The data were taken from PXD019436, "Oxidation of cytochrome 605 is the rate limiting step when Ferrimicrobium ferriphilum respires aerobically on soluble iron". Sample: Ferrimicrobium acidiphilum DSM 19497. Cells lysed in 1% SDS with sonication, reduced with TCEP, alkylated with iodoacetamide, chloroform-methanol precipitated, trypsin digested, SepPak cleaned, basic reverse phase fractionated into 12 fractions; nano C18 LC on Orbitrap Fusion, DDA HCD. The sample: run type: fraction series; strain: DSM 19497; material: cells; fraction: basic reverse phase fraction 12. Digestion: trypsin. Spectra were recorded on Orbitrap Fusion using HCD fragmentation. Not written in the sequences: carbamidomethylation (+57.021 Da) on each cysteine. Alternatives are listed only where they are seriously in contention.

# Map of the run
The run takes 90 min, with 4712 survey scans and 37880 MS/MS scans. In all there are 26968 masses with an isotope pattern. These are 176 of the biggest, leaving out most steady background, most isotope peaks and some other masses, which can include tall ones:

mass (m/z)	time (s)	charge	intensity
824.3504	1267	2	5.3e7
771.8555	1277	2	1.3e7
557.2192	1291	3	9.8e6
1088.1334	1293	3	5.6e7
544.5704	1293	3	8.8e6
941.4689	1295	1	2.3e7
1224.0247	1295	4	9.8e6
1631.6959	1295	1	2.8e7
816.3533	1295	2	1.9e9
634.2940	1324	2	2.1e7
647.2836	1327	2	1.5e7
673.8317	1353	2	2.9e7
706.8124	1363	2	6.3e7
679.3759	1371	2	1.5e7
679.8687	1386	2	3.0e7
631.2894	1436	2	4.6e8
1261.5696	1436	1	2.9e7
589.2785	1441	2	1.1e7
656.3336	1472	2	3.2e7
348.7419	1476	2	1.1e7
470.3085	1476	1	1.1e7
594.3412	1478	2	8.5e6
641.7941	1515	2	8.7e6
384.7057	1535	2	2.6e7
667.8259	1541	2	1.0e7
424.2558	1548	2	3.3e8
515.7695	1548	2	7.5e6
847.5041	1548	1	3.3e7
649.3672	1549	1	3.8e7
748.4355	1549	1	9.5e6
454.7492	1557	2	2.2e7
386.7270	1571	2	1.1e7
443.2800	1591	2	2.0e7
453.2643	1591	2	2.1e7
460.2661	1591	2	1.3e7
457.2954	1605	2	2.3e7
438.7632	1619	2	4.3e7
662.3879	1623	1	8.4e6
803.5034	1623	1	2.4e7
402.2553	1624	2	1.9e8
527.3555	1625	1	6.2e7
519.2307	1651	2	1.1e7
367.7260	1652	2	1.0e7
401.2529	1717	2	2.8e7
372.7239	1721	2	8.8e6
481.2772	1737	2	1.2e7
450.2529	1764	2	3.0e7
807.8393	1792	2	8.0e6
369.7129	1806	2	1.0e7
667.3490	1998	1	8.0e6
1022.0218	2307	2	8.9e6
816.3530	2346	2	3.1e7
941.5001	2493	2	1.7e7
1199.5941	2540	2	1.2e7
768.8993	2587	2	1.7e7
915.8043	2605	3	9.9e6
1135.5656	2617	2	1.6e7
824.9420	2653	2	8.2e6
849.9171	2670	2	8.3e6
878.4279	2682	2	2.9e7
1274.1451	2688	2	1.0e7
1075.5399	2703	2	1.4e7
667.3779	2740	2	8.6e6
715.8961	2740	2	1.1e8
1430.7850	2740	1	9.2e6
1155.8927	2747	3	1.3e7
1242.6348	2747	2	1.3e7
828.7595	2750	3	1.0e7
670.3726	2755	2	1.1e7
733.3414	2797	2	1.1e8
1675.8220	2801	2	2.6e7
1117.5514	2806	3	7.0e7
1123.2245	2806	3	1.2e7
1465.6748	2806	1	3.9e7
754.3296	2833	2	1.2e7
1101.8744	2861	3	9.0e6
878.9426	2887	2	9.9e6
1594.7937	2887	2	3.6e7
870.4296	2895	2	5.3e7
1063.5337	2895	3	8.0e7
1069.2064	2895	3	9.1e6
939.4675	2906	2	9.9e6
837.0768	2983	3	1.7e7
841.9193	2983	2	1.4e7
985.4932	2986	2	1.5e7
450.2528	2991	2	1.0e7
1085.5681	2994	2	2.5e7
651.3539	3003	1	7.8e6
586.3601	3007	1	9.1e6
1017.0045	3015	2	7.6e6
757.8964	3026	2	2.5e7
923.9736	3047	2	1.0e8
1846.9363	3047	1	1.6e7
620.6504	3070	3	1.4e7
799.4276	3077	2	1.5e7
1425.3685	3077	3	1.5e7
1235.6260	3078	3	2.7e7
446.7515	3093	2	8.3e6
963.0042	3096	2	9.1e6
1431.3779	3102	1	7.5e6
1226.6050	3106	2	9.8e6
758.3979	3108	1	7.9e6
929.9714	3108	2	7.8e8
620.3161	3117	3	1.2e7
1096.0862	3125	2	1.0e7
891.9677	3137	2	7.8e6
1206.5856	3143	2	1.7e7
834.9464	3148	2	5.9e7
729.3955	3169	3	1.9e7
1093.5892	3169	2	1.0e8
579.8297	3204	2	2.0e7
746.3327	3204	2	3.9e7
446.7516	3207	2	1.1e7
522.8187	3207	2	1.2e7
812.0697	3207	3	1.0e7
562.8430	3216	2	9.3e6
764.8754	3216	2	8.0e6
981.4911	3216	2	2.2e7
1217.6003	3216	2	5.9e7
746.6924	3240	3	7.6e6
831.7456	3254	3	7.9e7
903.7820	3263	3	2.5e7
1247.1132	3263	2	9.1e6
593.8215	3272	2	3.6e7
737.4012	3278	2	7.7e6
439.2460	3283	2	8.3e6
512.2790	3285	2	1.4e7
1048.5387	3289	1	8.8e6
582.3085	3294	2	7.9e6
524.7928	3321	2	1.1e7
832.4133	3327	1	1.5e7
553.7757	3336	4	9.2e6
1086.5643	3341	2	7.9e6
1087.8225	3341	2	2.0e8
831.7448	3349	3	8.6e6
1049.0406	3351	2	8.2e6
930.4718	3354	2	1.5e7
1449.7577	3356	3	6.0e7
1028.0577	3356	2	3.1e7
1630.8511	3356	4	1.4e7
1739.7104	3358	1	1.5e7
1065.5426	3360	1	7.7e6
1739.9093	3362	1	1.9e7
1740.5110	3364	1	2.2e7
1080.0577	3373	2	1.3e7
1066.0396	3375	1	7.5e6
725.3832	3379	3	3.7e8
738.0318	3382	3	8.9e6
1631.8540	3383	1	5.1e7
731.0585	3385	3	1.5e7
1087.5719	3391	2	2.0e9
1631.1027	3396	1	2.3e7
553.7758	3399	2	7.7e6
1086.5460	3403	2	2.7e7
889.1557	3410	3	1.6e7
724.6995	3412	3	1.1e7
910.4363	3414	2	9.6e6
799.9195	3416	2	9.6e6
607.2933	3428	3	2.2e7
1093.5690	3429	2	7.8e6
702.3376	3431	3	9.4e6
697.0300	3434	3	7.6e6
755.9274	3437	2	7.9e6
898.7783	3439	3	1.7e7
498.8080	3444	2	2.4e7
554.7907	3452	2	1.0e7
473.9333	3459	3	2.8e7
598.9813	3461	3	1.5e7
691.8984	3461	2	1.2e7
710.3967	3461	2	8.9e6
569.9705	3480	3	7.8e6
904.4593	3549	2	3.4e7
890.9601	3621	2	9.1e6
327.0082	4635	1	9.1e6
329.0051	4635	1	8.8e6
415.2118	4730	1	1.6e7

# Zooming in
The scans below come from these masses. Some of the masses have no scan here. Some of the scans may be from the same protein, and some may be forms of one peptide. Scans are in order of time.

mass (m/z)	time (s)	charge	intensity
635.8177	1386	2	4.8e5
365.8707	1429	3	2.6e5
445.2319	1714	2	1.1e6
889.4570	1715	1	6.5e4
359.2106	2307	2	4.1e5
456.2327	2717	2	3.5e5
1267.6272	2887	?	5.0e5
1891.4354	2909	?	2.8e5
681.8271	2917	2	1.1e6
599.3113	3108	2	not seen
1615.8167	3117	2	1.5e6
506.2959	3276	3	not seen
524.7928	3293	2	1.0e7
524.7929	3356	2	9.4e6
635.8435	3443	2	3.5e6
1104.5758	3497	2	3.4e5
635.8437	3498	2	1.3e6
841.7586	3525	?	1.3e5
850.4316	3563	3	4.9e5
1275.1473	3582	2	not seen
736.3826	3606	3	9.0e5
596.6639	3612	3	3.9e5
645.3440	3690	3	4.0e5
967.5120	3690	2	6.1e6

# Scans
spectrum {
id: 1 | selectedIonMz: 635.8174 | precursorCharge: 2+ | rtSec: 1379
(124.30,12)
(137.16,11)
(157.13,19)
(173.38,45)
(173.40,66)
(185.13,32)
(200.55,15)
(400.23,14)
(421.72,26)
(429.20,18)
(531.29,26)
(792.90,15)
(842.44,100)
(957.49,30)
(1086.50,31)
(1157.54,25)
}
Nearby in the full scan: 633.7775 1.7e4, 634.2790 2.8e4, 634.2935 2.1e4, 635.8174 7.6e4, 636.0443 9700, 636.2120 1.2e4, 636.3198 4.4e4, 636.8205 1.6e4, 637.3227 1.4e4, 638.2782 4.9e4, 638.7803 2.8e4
Fragment ions:
y4	531.29
y7 +PDV	842.44
y7++	421.72
y9 +ED	1086.50
y10 +A	1157.54
b2 +IA	185.13
b4 +ED	429.20
a2	157.13
Sequences that fit:
1) IAEDPDVNQ[+0.9840]IR (45%)
2) IAEDPDVN[+0.9840]QIR (40%)
From: DNA-directed RNA polymerase subunit beta' (rpoC, A0A0D8FX28)

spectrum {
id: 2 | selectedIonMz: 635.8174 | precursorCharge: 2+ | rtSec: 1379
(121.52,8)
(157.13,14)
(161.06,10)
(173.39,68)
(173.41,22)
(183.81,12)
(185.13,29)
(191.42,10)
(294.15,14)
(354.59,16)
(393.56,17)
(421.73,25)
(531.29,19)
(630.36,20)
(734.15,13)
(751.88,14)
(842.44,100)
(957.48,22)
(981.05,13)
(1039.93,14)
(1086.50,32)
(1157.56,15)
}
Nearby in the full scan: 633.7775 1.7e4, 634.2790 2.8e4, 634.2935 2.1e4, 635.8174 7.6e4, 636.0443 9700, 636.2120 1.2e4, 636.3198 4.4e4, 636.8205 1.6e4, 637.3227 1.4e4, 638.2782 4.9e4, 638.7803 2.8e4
Fragment ions:
y4	531.29
y5 +V	630.36
y7 +PD	842.44
y7++	421.73
y8 +D	957.48
y9 +E	1086.50
y10 +A	1157.56
b2 +IA	185.13
a2	157.13
Sequences that fit:
1) IAEDPDVNQ[+0.9840]IR (50%)
2) IAEDPDVN[+0.9840]QIR (45%)
From: DNA-directed RNA polymerase subunit beta' (rpoC, A0A0D8FX28)

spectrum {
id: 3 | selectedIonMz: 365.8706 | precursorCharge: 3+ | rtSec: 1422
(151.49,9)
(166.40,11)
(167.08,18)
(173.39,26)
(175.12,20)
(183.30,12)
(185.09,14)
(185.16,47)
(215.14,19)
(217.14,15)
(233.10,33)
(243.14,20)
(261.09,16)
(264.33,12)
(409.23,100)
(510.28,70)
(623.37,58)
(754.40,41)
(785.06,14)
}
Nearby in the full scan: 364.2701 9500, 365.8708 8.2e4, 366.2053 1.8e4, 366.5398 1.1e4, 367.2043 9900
Fragment ions:
y1 +R	175.12
y3 +PH	409.23
y4 +T	510.28
y5 +I	623.37
y6 +M	754.40
a2	185.16
internal-IT	215.14
internal-EM-CO	233.10
internal-IE	243.14
internal-EM	261.09
Sequences that fit:
1) VIEMITPHR (99%)
From: Magnesium-chelatase 38 kDa subunit (bchI2, A0A0D8FRT8)

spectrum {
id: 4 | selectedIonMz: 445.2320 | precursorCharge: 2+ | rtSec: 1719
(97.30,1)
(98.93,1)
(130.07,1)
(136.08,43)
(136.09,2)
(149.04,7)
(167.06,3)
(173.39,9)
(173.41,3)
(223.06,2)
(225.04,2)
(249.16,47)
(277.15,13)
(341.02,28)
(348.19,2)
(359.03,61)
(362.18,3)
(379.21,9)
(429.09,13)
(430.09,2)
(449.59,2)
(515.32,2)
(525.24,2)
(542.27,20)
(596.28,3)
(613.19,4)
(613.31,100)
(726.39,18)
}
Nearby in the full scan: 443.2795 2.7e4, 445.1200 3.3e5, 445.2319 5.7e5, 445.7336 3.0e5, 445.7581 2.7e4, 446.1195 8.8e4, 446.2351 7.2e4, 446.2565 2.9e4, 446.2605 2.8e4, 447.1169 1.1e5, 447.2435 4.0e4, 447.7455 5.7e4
Fragment ions:
y3 +GFR	379.21
y4 +Y	542.27
y5 +A	613.31
y6 +L	726.39
b2 +YL	277.15
b3 +A	348.19
y3-NH3	362.18
y4-NH3	525.24
y5-NH3	596.28
a2	249.16
imm. Y	136.08
Sequences that fit:
1) YLAYGFR (99%)
From: Transketolase (tkt1, A0A0D8FXP6)

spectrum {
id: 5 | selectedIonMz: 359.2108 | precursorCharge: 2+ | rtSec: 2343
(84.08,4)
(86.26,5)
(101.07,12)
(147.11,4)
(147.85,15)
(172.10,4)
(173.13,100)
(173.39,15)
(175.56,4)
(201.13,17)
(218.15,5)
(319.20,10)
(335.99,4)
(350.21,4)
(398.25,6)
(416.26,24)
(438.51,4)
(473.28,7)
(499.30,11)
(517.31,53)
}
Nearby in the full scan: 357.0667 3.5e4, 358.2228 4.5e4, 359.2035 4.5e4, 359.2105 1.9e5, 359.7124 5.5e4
Fragment ions:
y1 +K	147.11
y2 +A	218.15
y3 +T	319.20
y4 +P	416.26
y5 +T	517.31
b2 +TV	201.13
y4-H2O	398.25
y5-H2O	499.30
a2	173.13
precursor-H2O++	350.21
imm. K-NH3	84.08
Sequences that fit:
1) TVTPTAK (99%)
From: DUF7507 domain-containing protein (FEAC_09300, A0A0D8FVB6)

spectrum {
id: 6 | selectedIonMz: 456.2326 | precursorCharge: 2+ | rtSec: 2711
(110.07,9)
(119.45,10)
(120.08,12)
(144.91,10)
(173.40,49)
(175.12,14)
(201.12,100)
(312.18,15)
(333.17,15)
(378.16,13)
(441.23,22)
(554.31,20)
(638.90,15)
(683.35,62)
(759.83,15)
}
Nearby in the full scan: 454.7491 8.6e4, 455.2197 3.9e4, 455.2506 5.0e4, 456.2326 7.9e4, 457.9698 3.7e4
Fragment ions:
y1 +R	175.12
y2 +H	312.18
y3 +E	441.23
y4 +I	554.31
y5 +E	683.35
y5-H2O++	333.17
a2	201.12
imm. H	110.07
Sequences that fit:
1) DIEIEHR (99%)
From: DNA-directed RNA polymerase subunit beta' (rpoC, A0A0D8FX28)

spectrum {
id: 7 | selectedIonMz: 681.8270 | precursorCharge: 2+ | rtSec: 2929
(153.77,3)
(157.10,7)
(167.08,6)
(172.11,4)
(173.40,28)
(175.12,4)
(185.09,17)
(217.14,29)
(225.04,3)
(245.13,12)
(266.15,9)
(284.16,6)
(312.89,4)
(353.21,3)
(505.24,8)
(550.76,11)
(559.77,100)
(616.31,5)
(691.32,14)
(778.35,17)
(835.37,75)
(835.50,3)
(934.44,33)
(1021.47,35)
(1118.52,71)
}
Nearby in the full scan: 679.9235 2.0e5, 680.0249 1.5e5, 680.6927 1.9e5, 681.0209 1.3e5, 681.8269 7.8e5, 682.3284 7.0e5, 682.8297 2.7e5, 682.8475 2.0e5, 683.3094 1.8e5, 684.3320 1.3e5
Fragment ions:
y1 +R	175.12
y5	505.24
y6 +W	691.32
y7 +S	778.35
y8 +G	835.37
y9 +V	934.44
y10 +S	1021.47
y11 +P	1118.52
y11++	559.77
y12++ +L	616.31
b2 +ML	245.13
y11-H2O++	550.76
a2	217.14
internal-VG	157.10
internal-PS-H2O	167.08
internal-PS	185.09
internal-PSV-H2O	266.15
internal-PSV	284.16
Sequences that fit:
1) MLPSVGSWSAGDR (99%)
From: Septum formation-related domain-containing protein (FEAC_27440, A0A0D8FRB0)

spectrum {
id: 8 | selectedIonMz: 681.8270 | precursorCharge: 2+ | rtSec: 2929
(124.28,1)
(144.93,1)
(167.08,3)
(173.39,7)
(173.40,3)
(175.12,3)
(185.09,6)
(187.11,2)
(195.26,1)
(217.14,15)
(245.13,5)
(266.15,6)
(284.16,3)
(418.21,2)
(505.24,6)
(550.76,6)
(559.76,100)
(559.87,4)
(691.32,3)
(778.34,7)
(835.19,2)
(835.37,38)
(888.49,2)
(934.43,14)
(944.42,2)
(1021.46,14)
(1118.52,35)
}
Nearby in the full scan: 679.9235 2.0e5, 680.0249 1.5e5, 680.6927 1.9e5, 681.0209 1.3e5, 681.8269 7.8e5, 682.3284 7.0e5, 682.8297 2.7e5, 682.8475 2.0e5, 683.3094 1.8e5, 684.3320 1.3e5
Same precursor as scan 7 and at about the same time. Shared peaks include scan 7's y5, y6, y7, y8, y9, y10, y11 and y11++.
Fragment ions:
y1 +R	175.12
y4 +AGD	418.21
y5 +S	505.24
y6 +W	691.32
y7 +S	778.34
y8 +G	835.37
y9 +V	934.43
y10 +S	1021.46
y11 +P	1118.52
y11++	559.76
b2 +ML	245.13
y11-H2O++	550.76
a2	217.14
internal-PS-H2O	167.08
internal-PS	185.09
internal-SV	187.11
internal-PSV-H2O	266.15
internal-PSV	284.16
Sequences that fit:
1) MLPSVGSWSAGDR (99%)
From: Septum formation-related domain-containing protein (FEAC_27440, A0A0D8FRB0)

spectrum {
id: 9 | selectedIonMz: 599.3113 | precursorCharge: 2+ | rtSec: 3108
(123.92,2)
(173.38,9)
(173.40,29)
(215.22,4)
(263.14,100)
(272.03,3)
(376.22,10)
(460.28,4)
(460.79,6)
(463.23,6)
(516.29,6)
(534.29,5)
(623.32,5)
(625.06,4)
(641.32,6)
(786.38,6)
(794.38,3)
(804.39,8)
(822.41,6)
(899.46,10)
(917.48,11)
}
Fragment ions:
y2 +PF	263.14
y3 +L	376.22
b9	822.41
b8-H2O	641.32
b9-H2O	804.39
b10-H2O	917.48
Sequences that fit:
1) GGTSVGTVYLPF (60%)
From: Putative lipoprotein YerB (yerB, A0A0D8FX20), if the peptide is right

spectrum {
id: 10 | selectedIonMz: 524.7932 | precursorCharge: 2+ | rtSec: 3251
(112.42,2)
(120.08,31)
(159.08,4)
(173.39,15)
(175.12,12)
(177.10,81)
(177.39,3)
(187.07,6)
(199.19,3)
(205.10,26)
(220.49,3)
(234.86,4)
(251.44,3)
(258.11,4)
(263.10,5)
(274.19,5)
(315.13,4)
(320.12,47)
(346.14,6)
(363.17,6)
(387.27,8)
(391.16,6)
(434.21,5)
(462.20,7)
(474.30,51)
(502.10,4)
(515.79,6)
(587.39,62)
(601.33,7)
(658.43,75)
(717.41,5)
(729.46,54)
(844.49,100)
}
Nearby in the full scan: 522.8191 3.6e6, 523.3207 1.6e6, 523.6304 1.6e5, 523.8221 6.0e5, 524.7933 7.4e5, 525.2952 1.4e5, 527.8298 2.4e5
Fragment ions:
y1 +R	175.12
y2 +V	274.19
y3 +L	387.27
y4 +S	474.30
y5 +L	587.39
y6 +A	658.43
y7 +A	729.46
y8 +D	844.49
b2 +GF	205.10
b3 +D	320.12
b4 +A	391.16
b5 +A	462.20
a2	177.10
a4	363.17
a5	434.21
precursor-H2O++	515.79
internal-DA-CO	159.08
internal-DA	187.07
internal-DAA	258.11
internal-FD	263.10
imm. F	120.08
Sequences that fit:
1) GFDAALSLVR (99%)
From: 6,7-dimethyl-8-ribityllumazine synthase (ribH, A0A0D8FVQ7)

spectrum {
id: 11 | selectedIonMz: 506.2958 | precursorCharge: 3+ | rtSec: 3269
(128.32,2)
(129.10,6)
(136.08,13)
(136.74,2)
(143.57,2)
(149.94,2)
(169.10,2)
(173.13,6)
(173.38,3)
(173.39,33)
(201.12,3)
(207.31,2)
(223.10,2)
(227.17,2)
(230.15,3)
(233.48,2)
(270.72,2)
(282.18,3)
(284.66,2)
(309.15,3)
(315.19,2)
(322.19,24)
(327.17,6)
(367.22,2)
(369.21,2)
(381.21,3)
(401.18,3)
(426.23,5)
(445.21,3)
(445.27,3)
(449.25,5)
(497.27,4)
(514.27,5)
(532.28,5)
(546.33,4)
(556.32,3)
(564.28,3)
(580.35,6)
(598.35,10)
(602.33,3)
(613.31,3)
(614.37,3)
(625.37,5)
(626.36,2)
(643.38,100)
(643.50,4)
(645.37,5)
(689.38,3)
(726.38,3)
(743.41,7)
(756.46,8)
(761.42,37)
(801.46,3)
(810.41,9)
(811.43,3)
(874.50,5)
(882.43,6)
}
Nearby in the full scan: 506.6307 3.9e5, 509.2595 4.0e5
Fragment ions:
y4	445.27
y5 +T	546.33
y6 +P	643.38
y6++	322.19
y7 +L	756.46
b2 +TK	230.15
b6	598.35
b7 +Y	761.42
b7++	381.21
b8 +L	874.50
y1-H2O	129.10
y2-NH3	201.12
y6-H2O	625.37
b6-H2O	580.35
b7-H2O	743.41
internal-PA	169.10
internal-PAL	282.18
internal-PTQ-H2O	309.15
internal-PTQ	327.17
internal-PALS	369.21
internal-PTQV	426.23
internal-PTQVA	497.27
internal-PALSY	532.28
imm. Y	136.08
Sequences that fit:
1) TKPALSYLPTQVAK (90%)
From: Pseudomonalisin (pcp4, A0A0D8FTV2)

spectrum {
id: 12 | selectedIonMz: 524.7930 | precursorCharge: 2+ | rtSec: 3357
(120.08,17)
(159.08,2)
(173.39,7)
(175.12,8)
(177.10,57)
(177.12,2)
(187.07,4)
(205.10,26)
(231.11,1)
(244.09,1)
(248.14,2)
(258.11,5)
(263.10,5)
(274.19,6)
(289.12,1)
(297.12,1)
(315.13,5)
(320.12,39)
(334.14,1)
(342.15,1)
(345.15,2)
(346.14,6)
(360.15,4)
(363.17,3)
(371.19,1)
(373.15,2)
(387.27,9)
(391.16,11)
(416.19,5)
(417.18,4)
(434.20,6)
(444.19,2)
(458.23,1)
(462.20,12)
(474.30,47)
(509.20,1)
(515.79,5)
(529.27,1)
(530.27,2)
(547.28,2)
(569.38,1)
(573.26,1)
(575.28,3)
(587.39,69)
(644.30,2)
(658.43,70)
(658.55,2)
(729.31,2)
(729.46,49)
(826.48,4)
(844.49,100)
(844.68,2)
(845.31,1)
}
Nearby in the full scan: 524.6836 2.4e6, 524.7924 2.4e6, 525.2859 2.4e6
Same precursor as scan 10, but 2 min later. Recurring here: that scan's y1, y2, y3, y4, y5, y6, y7 and y8.
Fragment ions:
y1 +R	175.12
y2 +V	274.19
y3 +L	387.27
y4 +S	474.30
y5 +L	587.39
y6 +A	658.43
y7 +A	729.46
y8 +D	844.49
b2 +GF	205.10
b3 +D	320.12
b4 +A	391.16
b5 +A	462.20
b6 +L	575.28
y5-H2O	569.38
y8-H2O	826.48
b4-H2O	373.15
b5-H2O	444.19
b7-H2O	644.30
a2	177.10
a4	363.17
a5	434.20
a6	547.28
precursor-H2O++	515.79
internal-DA-CO	159.08
internal-DA	187.07
internal-DAA	258.11
internal-FD	263.10
internal-FDA	334.14
internal-DAAL	371.19
imm. F	120.08
Sequences that fit:
1) GFDAALSLVR (99%)
From: 6,7-dimethyl-8-ribityllumazine synthase (ribH, A0A0D8FVQ7)

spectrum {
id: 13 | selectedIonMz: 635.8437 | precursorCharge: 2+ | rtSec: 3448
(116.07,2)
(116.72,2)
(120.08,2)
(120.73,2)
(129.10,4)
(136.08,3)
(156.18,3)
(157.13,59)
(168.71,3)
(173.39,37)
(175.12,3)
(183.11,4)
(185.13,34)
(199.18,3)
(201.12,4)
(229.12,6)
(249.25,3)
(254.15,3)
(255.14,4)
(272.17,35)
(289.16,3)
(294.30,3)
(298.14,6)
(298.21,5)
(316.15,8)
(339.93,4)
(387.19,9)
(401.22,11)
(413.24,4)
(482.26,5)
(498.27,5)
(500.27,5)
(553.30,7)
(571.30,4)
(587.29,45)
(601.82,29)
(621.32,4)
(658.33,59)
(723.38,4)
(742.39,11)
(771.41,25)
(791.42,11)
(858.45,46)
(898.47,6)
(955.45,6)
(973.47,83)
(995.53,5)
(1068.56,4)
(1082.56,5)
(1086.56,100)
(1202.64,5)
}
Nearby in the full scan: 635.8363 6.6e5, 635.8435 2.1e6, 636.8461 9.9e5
Fragment ions:
y1 +R	175.12
y2 +P	272.17
y3 +E	401.22
y4 +W	587.29
y5 +A	658.33
y6 +L	771.41
y7 +S	858.45
y8 +D	973.47
y9 +L	1086.56
b2 +AI	185.13
b3 +L	298.21
b4 +D	413.24
b5 +S	500.27
y2-NH3	255.14
y9-H2O	1068.56
b5-H2O	482.26
a2	157.13
internal-SL-H2O	183.11
internal-SL	201.12
internal-LD	229.12
internal-LDS-H2O	298.14
internal-LDS	316.15
internal-DSLA	387.19
Sequences that fit:
1) AILDSLAWEPR (99%)
From: L-2,4-diaminobutyrate decarboxylase (ddc, A0A0D8FQK6)

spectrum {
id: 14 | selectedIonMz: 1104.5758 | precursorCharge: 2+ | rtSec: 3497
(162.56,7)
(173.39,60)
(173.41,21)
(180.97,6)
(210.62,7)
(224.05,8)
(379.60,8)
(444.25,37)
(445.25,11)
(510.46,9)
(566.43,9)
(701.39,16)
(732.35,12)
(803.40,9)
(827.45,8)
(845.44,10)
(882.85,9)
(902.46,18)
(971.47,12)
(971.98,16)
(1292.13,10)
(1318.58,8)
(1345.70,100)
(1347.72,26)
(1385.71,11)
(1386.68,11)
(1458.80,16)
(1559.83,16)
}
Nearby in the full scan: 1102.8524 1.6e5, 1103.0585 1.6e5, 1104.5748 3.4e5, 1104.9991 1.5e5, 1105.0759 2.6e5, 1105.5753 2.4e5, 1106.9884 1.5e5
Fragment ions:
y4	444.25
y7 +TGV	701.39
y13	1345.70
y14 +L	1458.80
y15 +T	1559.83
b7-H2O	732.35
b8-H2O	845.44
internal-LPYA	445.25
Sequences that fit:
1) ASLETFTLPYAAEITGVPEAK (90%)
From: Putative formate dehydrogenase (FEAC_13830, A0A0D8FUU6)

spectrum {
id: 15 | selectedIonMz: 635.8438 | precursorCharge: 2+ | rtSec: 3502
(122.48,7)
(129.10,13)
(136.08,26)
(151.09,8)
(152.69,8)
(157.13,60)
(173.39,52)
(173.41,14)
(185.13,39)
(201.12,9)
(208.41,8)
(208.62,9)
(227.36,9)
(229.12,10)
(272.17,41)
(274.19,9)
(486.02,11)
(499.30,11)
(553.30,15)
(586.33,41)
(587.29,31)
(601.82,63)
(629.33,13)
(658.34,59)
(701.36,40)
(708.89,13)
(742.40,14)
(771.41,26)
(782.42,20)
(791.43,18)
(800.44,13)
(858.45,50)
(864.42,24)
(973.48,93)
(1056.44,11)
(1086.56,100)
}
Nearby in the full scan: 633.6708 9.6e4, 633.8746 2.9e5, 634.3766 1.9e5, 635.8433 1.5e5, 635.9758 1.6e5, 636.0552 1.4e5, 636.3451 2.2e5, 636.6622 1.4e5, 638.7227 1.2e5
The same precursor as scan 13. Recurring here: that scan's b2, y2, y4, y5, y6, y7, y8 and y9.
Fragment ions:
y2 +PR	272.17
y4 +WE	587.29
y5 +A	658.34
y6 +L	771.41
y7 +S	858.45
y8 +D	973.48
y9 +L	1086.56
b2 +AI	185.13
a2	157.13
internal-SL	201.12
internal-LD	229.12
Sequences that fit:
1) AILDSLAWEPR (99%)
From: L-2,4-diaminobutyrate decarboxylase (ddc, A0A0D8FQK6)

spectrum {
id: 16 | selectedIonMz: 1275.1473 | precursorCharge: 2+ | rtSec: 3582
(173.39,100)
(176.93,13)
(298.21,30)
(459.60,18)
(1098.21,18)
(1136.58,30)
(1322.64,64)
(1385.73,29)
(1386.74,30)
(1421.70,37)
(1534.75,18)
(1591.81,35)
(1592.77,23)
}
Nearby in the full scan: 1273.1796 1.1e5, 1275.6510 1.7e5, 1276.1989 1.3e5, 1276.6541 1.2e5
Fragment ions:
y10	1136.58
y12 +DA	1322.64
y13 +V	1421.70
y15 +GL	1591.81
b3 +ALL	298.21
Sequences that fit:
1) ALLLTGEEMGLVDANSTVVQDAFR (60%)
From: Putative formate dehydrogenase (FEAC_13830, A0A0D8FUU6), if the peptide is right

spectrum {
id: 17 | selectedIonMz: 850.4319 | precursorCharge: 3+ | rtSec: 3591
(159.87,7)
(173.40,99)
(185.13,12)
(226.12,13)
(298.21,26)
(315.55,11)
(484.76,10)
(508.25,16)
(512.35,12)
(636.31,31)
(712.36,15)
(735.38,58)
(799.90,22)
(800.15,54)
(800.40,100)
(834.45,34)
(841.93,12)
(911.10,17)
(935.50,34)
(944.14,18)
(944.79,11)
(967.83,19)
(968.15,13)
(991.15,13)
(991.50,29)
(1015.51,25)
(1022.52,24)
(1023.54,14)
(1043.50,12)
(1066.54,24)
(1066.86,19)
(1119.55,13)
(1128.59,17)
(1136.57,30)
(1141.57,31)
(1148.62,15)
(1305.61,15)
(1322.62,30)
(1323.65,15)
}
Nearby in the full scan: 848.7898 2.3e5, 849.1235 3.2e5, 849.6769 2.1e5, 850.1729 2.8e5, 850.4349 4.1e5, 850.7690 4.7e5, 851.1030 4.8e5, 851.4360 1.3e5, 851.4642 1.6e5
Fragment ions:
y4	508.25
y5 +Q	636.31
y6 +V	735.38
y7 +V	834.45
y8 +T	935.50
y9 +S	1022.52
y10 +N	1136.57
y12 +DA	1322.62
b2 +AL	185.13
b3 +L	298.21
b5 +LT	512.35
b10	1015.51
b11 +L	1128.59
y10-NH3	1119.55
y12-NH3	1305.61
Sequences that fit:
1) ALLLTGEEMGLVDANSTVVQDAFR (99%)
From: Putative formate dehydrogenase (FEAC_13830, A0A0D8FUU6)

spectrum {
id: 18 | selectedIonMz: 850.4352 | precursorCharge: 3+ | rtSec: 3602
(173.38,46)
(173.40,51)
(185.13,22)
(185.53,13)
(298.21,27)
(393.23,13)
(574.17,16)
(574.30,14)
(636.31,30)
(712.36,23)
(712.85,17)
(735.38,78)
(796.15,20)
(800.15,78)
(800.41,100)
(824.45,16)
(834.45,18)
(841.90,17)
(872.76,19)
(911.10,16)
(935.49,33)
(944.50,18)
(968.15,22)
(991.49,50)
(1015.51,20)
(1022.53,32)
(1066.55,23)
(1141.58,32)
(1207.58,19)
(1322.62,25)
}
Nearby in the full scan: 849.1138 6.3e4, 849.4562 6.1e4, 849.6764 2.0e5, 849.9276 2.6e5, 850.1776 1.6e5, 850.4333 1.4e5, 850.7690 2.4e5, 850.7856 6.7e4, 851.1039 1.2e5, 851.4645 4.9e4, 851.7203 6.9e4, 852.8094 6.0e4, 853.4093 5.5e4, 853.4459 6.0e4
Same precursor as scan 17 and at about the same time. The peaks in common include that scan's b3, b10, y5, y6, y7, y8, y9 and y12.
Fragment ions:
y3 +AFR	393.23
y5 +QD	636.31
y6 +V	735.38
y7 +V	834.45
y8 +T	935.49
y9 +S	1022.53
y12 +DAN	1322.62
b2 +AL	185.13
b3 +L	298.21
b10	1015.51
Sequences that fit:
1) ALLLTGEEMGLVDANSTVVQDAFR (90%)
From: Putative formate dehydrogenase (FEAC_13830, A0A0D8FUU6)

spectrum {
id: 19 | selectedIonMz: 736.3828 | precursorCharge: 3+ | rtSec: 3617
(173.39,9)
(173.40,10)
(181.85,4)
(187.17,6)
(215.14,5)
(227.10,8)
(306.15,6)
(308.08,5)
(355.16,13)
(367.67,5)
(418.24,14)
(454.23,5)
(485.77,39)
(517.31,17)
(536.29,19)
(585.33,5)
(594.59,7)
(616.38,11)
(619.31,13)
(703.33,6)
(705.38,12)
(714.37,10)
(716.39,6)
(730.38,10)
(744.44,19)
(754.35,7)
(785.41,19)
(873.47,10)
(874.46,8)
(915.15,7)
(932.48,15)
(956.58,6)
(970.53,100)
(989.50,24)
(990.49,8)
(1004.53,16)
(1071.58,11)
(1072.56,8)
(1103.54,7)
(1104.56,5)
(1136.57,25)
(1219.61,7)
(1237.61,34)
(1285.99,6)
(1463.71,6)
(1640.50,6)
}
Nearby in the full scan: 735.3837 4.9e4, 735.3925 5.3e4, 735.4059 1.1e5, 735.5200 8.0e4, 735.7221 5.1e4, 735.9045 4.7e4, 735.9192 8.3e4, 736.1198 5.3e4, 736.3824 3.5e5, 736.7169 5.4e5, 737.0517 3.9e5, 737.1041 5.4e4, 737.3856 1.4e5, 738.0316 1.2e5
Fragment ions:
y4	418.24
y5 +V	517.31
y6 +V	616.38
y7 +Q	744.44
y9 +PE	970.53
y9++	485.77
y10 +T	1071.58
y10++	536.29
b5	585.33
b6 +E	714.37
b7 +A	785.41
b8 +F	932.48
b9 +G	989.50
b10 +F	1136.57
b11 +T	1237.61
b11++	619.31
b13 +PE	1463.71
b2-NH3	227.10
b3-H2O	355.16
b4-H2O	454.23
b11-H2O	1219.61
precursor-H2O+++	730.38
internal-GFT	306.15
Sequences that fit:
1) KDEVLEAFGFTPEQVVGSVR (99%)
From: Transketolase (tkt1, A0A0D8FXP6)

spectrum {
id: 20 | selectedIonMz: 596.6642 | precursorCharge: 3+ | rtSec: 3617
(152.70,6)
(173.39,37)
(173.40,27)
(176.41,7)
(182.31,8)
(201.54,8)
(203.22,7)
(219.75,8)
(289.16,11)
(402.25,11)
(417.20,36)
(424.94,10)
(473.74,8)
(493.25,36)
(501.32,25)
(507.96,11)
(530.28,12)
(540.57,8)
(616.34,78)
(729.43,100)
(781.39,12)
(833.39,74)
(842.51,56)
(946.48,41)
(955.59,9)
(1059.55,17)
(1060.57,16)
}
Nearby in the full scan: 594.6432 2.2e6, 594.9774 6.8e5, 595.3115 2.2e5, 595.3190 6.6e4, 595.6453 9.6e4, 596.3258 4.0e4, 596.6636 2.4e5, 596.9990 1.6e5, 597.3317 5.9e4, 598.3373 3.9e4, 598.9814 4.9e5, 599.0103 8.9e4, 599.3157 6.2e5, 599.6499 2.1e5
Fragment ions:
y2 +NR	289.16
y3 +L	402.25
y4 +V	501.32
y5 +D	616.34
y6 +I	729.43
y7 +L	842.51
y8 +L	955.59
b4	493.25
b7 +PNE	833.39
b7++	417.20
b8 +L	946.48
b8++	473.74
b9 +L	1059.55
b9++	530.28
Sequences that fit:
1) HQVQPNELLIDVLNR (99%)
From: Putative formate dehydrogenase (FEAC_13830, A0A0D8FUU6)

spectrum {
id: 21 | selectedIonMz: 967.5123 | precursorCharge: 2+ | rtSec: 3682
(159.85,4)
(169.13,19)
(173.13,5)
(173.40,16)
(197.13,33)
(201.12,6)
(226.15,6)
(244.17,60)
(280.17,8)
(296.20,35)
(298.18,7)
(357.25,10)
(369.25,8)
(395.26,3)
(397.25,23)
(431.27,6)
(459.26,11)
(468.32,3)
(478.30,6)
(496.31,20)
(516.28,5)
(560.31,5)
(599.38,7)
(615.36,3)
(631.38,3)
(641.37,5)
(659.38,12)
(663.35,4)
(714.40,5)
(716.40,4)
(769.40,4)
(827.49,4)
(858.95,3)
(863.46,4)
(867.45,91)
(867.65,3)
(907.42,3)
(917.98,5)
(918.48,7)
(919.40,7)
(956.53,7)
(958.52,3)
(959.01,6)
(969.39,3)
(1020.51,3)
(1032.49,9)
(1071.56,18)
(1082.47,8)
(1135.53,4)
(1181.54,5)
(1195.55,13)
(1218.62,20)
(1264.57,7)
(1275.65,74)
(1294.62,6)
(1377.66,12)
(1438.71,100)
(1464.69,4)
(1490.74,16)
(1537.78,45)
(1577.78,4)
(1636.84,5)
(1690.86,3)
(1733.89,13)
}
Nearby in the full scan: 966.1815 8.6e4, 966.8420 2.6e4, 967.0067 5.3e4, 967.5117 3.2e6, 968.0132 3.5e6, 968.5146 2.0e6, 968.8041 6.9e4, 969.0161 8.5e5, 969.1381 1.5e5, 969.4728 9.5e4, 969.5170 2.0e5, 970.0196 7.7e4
Fragment ions:
y2 +PK	244.17
y3 +I	357.25
y5 +EL	599.38
y6 +D	714.40
y7 +L	827.49
y8 +E	956.53
y9 +D	1071.56
y10 +F	1218.62
y11 +G	1275.65
y12 +Y	1438.71
y13 +V	1537.78
y13++	769.40
y14 +V	1636.84
y15 +P	1733.89
y15++	867.45
y16++ +T	917.98
b2 +VT	201.12
b3 +P	298.18
b4 +V	397.25
b5 +V	496.31
b6 +Y	659.38
b7 +G	716.40
b13	1464.69
b14 +L	1577.78
b15 +I	1690.86
y2-H2O	226.15
y15-NH3++	858.95
b3-H2O	280.17
b5-H2O	478.30
b6-H2O	641.37
a2	173.13
a4	369.25
a5	468.32
a6	631.38
internal-PV-CO	169.13
internal-PV	197.13
internal-PVV	296.20
internal-PVVY	459.26
internal-PVVYG	516.28
internal-PVVYGF	663.35
y16++ M+1	918.48
Sequences that fit:
1) VTPVVYGFDELDELIPK (99%)
From: Hydroxypyruvate reductase (FEAC_28300, A0A0D8FQ46)

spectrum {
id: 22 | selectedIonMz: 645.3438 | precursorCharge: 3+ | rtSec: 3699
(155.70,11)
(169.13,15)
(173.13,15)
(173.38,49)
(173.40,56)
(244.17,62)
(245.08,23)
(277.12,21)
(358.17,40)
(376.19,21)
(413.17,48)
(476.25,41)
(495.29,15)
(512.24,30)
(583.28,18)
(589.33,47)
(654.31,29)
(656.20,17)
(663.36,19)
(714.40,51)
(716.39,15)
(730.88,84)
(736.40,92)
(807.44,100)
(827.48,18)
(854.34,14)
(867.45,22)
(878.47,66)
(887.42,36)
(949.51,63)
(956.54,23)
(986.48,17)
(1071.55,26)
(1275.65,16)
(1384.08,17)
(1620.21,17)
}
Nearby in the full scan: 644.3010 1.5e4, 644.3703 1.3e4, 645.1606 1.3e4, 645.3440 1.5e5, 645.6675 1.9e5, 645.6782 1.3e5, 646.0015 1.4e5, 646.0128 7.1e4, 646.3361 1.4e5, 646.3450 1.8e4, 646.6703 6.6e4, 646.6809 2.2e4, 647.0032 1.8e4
Same neutral mass as scan 21, at another charge and at about the same time. Recurring here: that scan's b7, y2, y6, y7, y8, y9, y11 and y15++.
Fragment ions:
y2 +PK	244.17
y6	714.40
y7 +L	827.48
y8 +E	956.54
y9 +D	1071.55
y11 +GF	1275.65
y15++	867.45
b7	716.39
a2	173.13
Sequences that fit:
1) VTPVVYGFDELDELIPK (99%)
From: Hydroxypyruvate reductase (FEAC_28300, A0A0D8FQ46)
Likely also present: EFVVPGEEVAAAFLDVSR [z=3] - b2 277.12, b3 376.19, y5 589.33, y7 807.44, y8 878.47, y9 949.51, b9 986.48

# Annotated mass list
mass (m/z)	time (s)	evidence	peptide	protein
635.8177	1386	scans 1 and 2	IAEDPDVNQ[+0.9840]IR (site uncertain)	rpoC
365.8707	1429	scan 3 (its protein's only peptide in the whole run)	VIEMITPHR	bchI2 (rests on one peptide)
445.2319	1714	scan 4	YLAYGFR	tkt1
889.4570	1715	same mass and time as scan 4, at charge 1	YLAYGFR	tkt1
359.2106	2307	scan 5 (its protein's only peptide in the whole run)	TVTPTAK	DUF7507 domain-containing protein (A0A0D8FVB6) (rests on one peptide)
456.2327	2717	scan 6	DIEIEHR	rpoC
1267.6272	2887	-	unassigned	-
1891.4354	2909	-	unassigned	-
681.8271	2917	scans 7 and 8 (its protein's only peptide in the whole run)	MLPSVGSWSAGDR	Septum formation-related domain-containing protein (A0A0D8FRB0) (rests on one peptide)
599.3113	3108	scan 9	GGTSVGTVYLPF (uncertain)	yerB, if the peptide is right
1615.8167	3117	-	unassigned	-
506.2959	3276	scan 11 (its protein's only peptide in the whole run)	TKPALSYLPTQVAK	pcp4 (rests on one peptide)
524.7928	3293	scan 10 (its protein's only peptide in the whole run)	GFDAALSLVR	ribH (rests on one peptide)
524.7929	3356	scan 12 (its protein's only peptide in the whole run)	GFDAALSLVR	ribH (rests on one peptide)
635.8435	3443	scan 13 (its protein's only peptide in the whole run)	AILDSLAWEPR	ddc (rests on one peptide)
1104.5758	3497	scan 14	ASLETFTLPYAAEITGVPEAK	Putative formate dehydrogenase (A0A0D8FUU6)
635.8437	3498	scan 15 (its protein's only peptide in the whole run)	AILDSLAWEPR	ddc (rests on one peptide)
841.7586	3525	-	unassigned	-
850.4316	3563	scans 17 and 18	ALLLTGEEMGLVDANSTVVQDAFR	Putative formate dehydrogenase (A0A0D8FUU6)
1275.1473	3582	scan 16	ALLLTGEEMGLVDANSTVVQDAFR (uncertain)	Putative formate dehydrogenase (A0A0D8FUU6), if the peptide is right
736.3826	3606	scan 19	KDEVLEAFGFTPEQVVGSVR	tkt1
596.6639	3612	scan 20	HQVQPNELLIDVLNR	Putative formate dehydrogenase (A0A0D8FUU6)
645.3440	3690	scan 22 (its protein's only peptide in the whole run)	VTPVVYGFDELDELIPK	Hydroxypyruvate reductase (A0A0D8FQ46) (rests on one peptide)
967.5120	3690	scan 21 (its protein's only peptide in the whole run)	VTPVVYGFDELDELIPK	Hydroxypyruvate reductase (A0A0D8FQ46) (rests on one peptide)

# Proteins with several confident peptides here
- Scans 1, 2 and 6: 2 peptides of DNA-directed RNA polymerase subunit beta' (rpoC, A0A0D8FX28). These scans cover residues 174-180 and 944-954 of its 1281 residues.
- Scans 4 and 19: 2 peptides of Transketolase (tkt1, A0A0D8FXP6). These scans cover residues 218-224 and 636-655 of its 661 residues.
- Scans 14, 17, 18 and 20: 3 peptides of Putative formate dehydrogenase (FEAC_13830, A0A0D8FUU6). These scans cover residues 14-28, 508-528 and 647-670 of its 995 residues. Scan 16 may belong here too.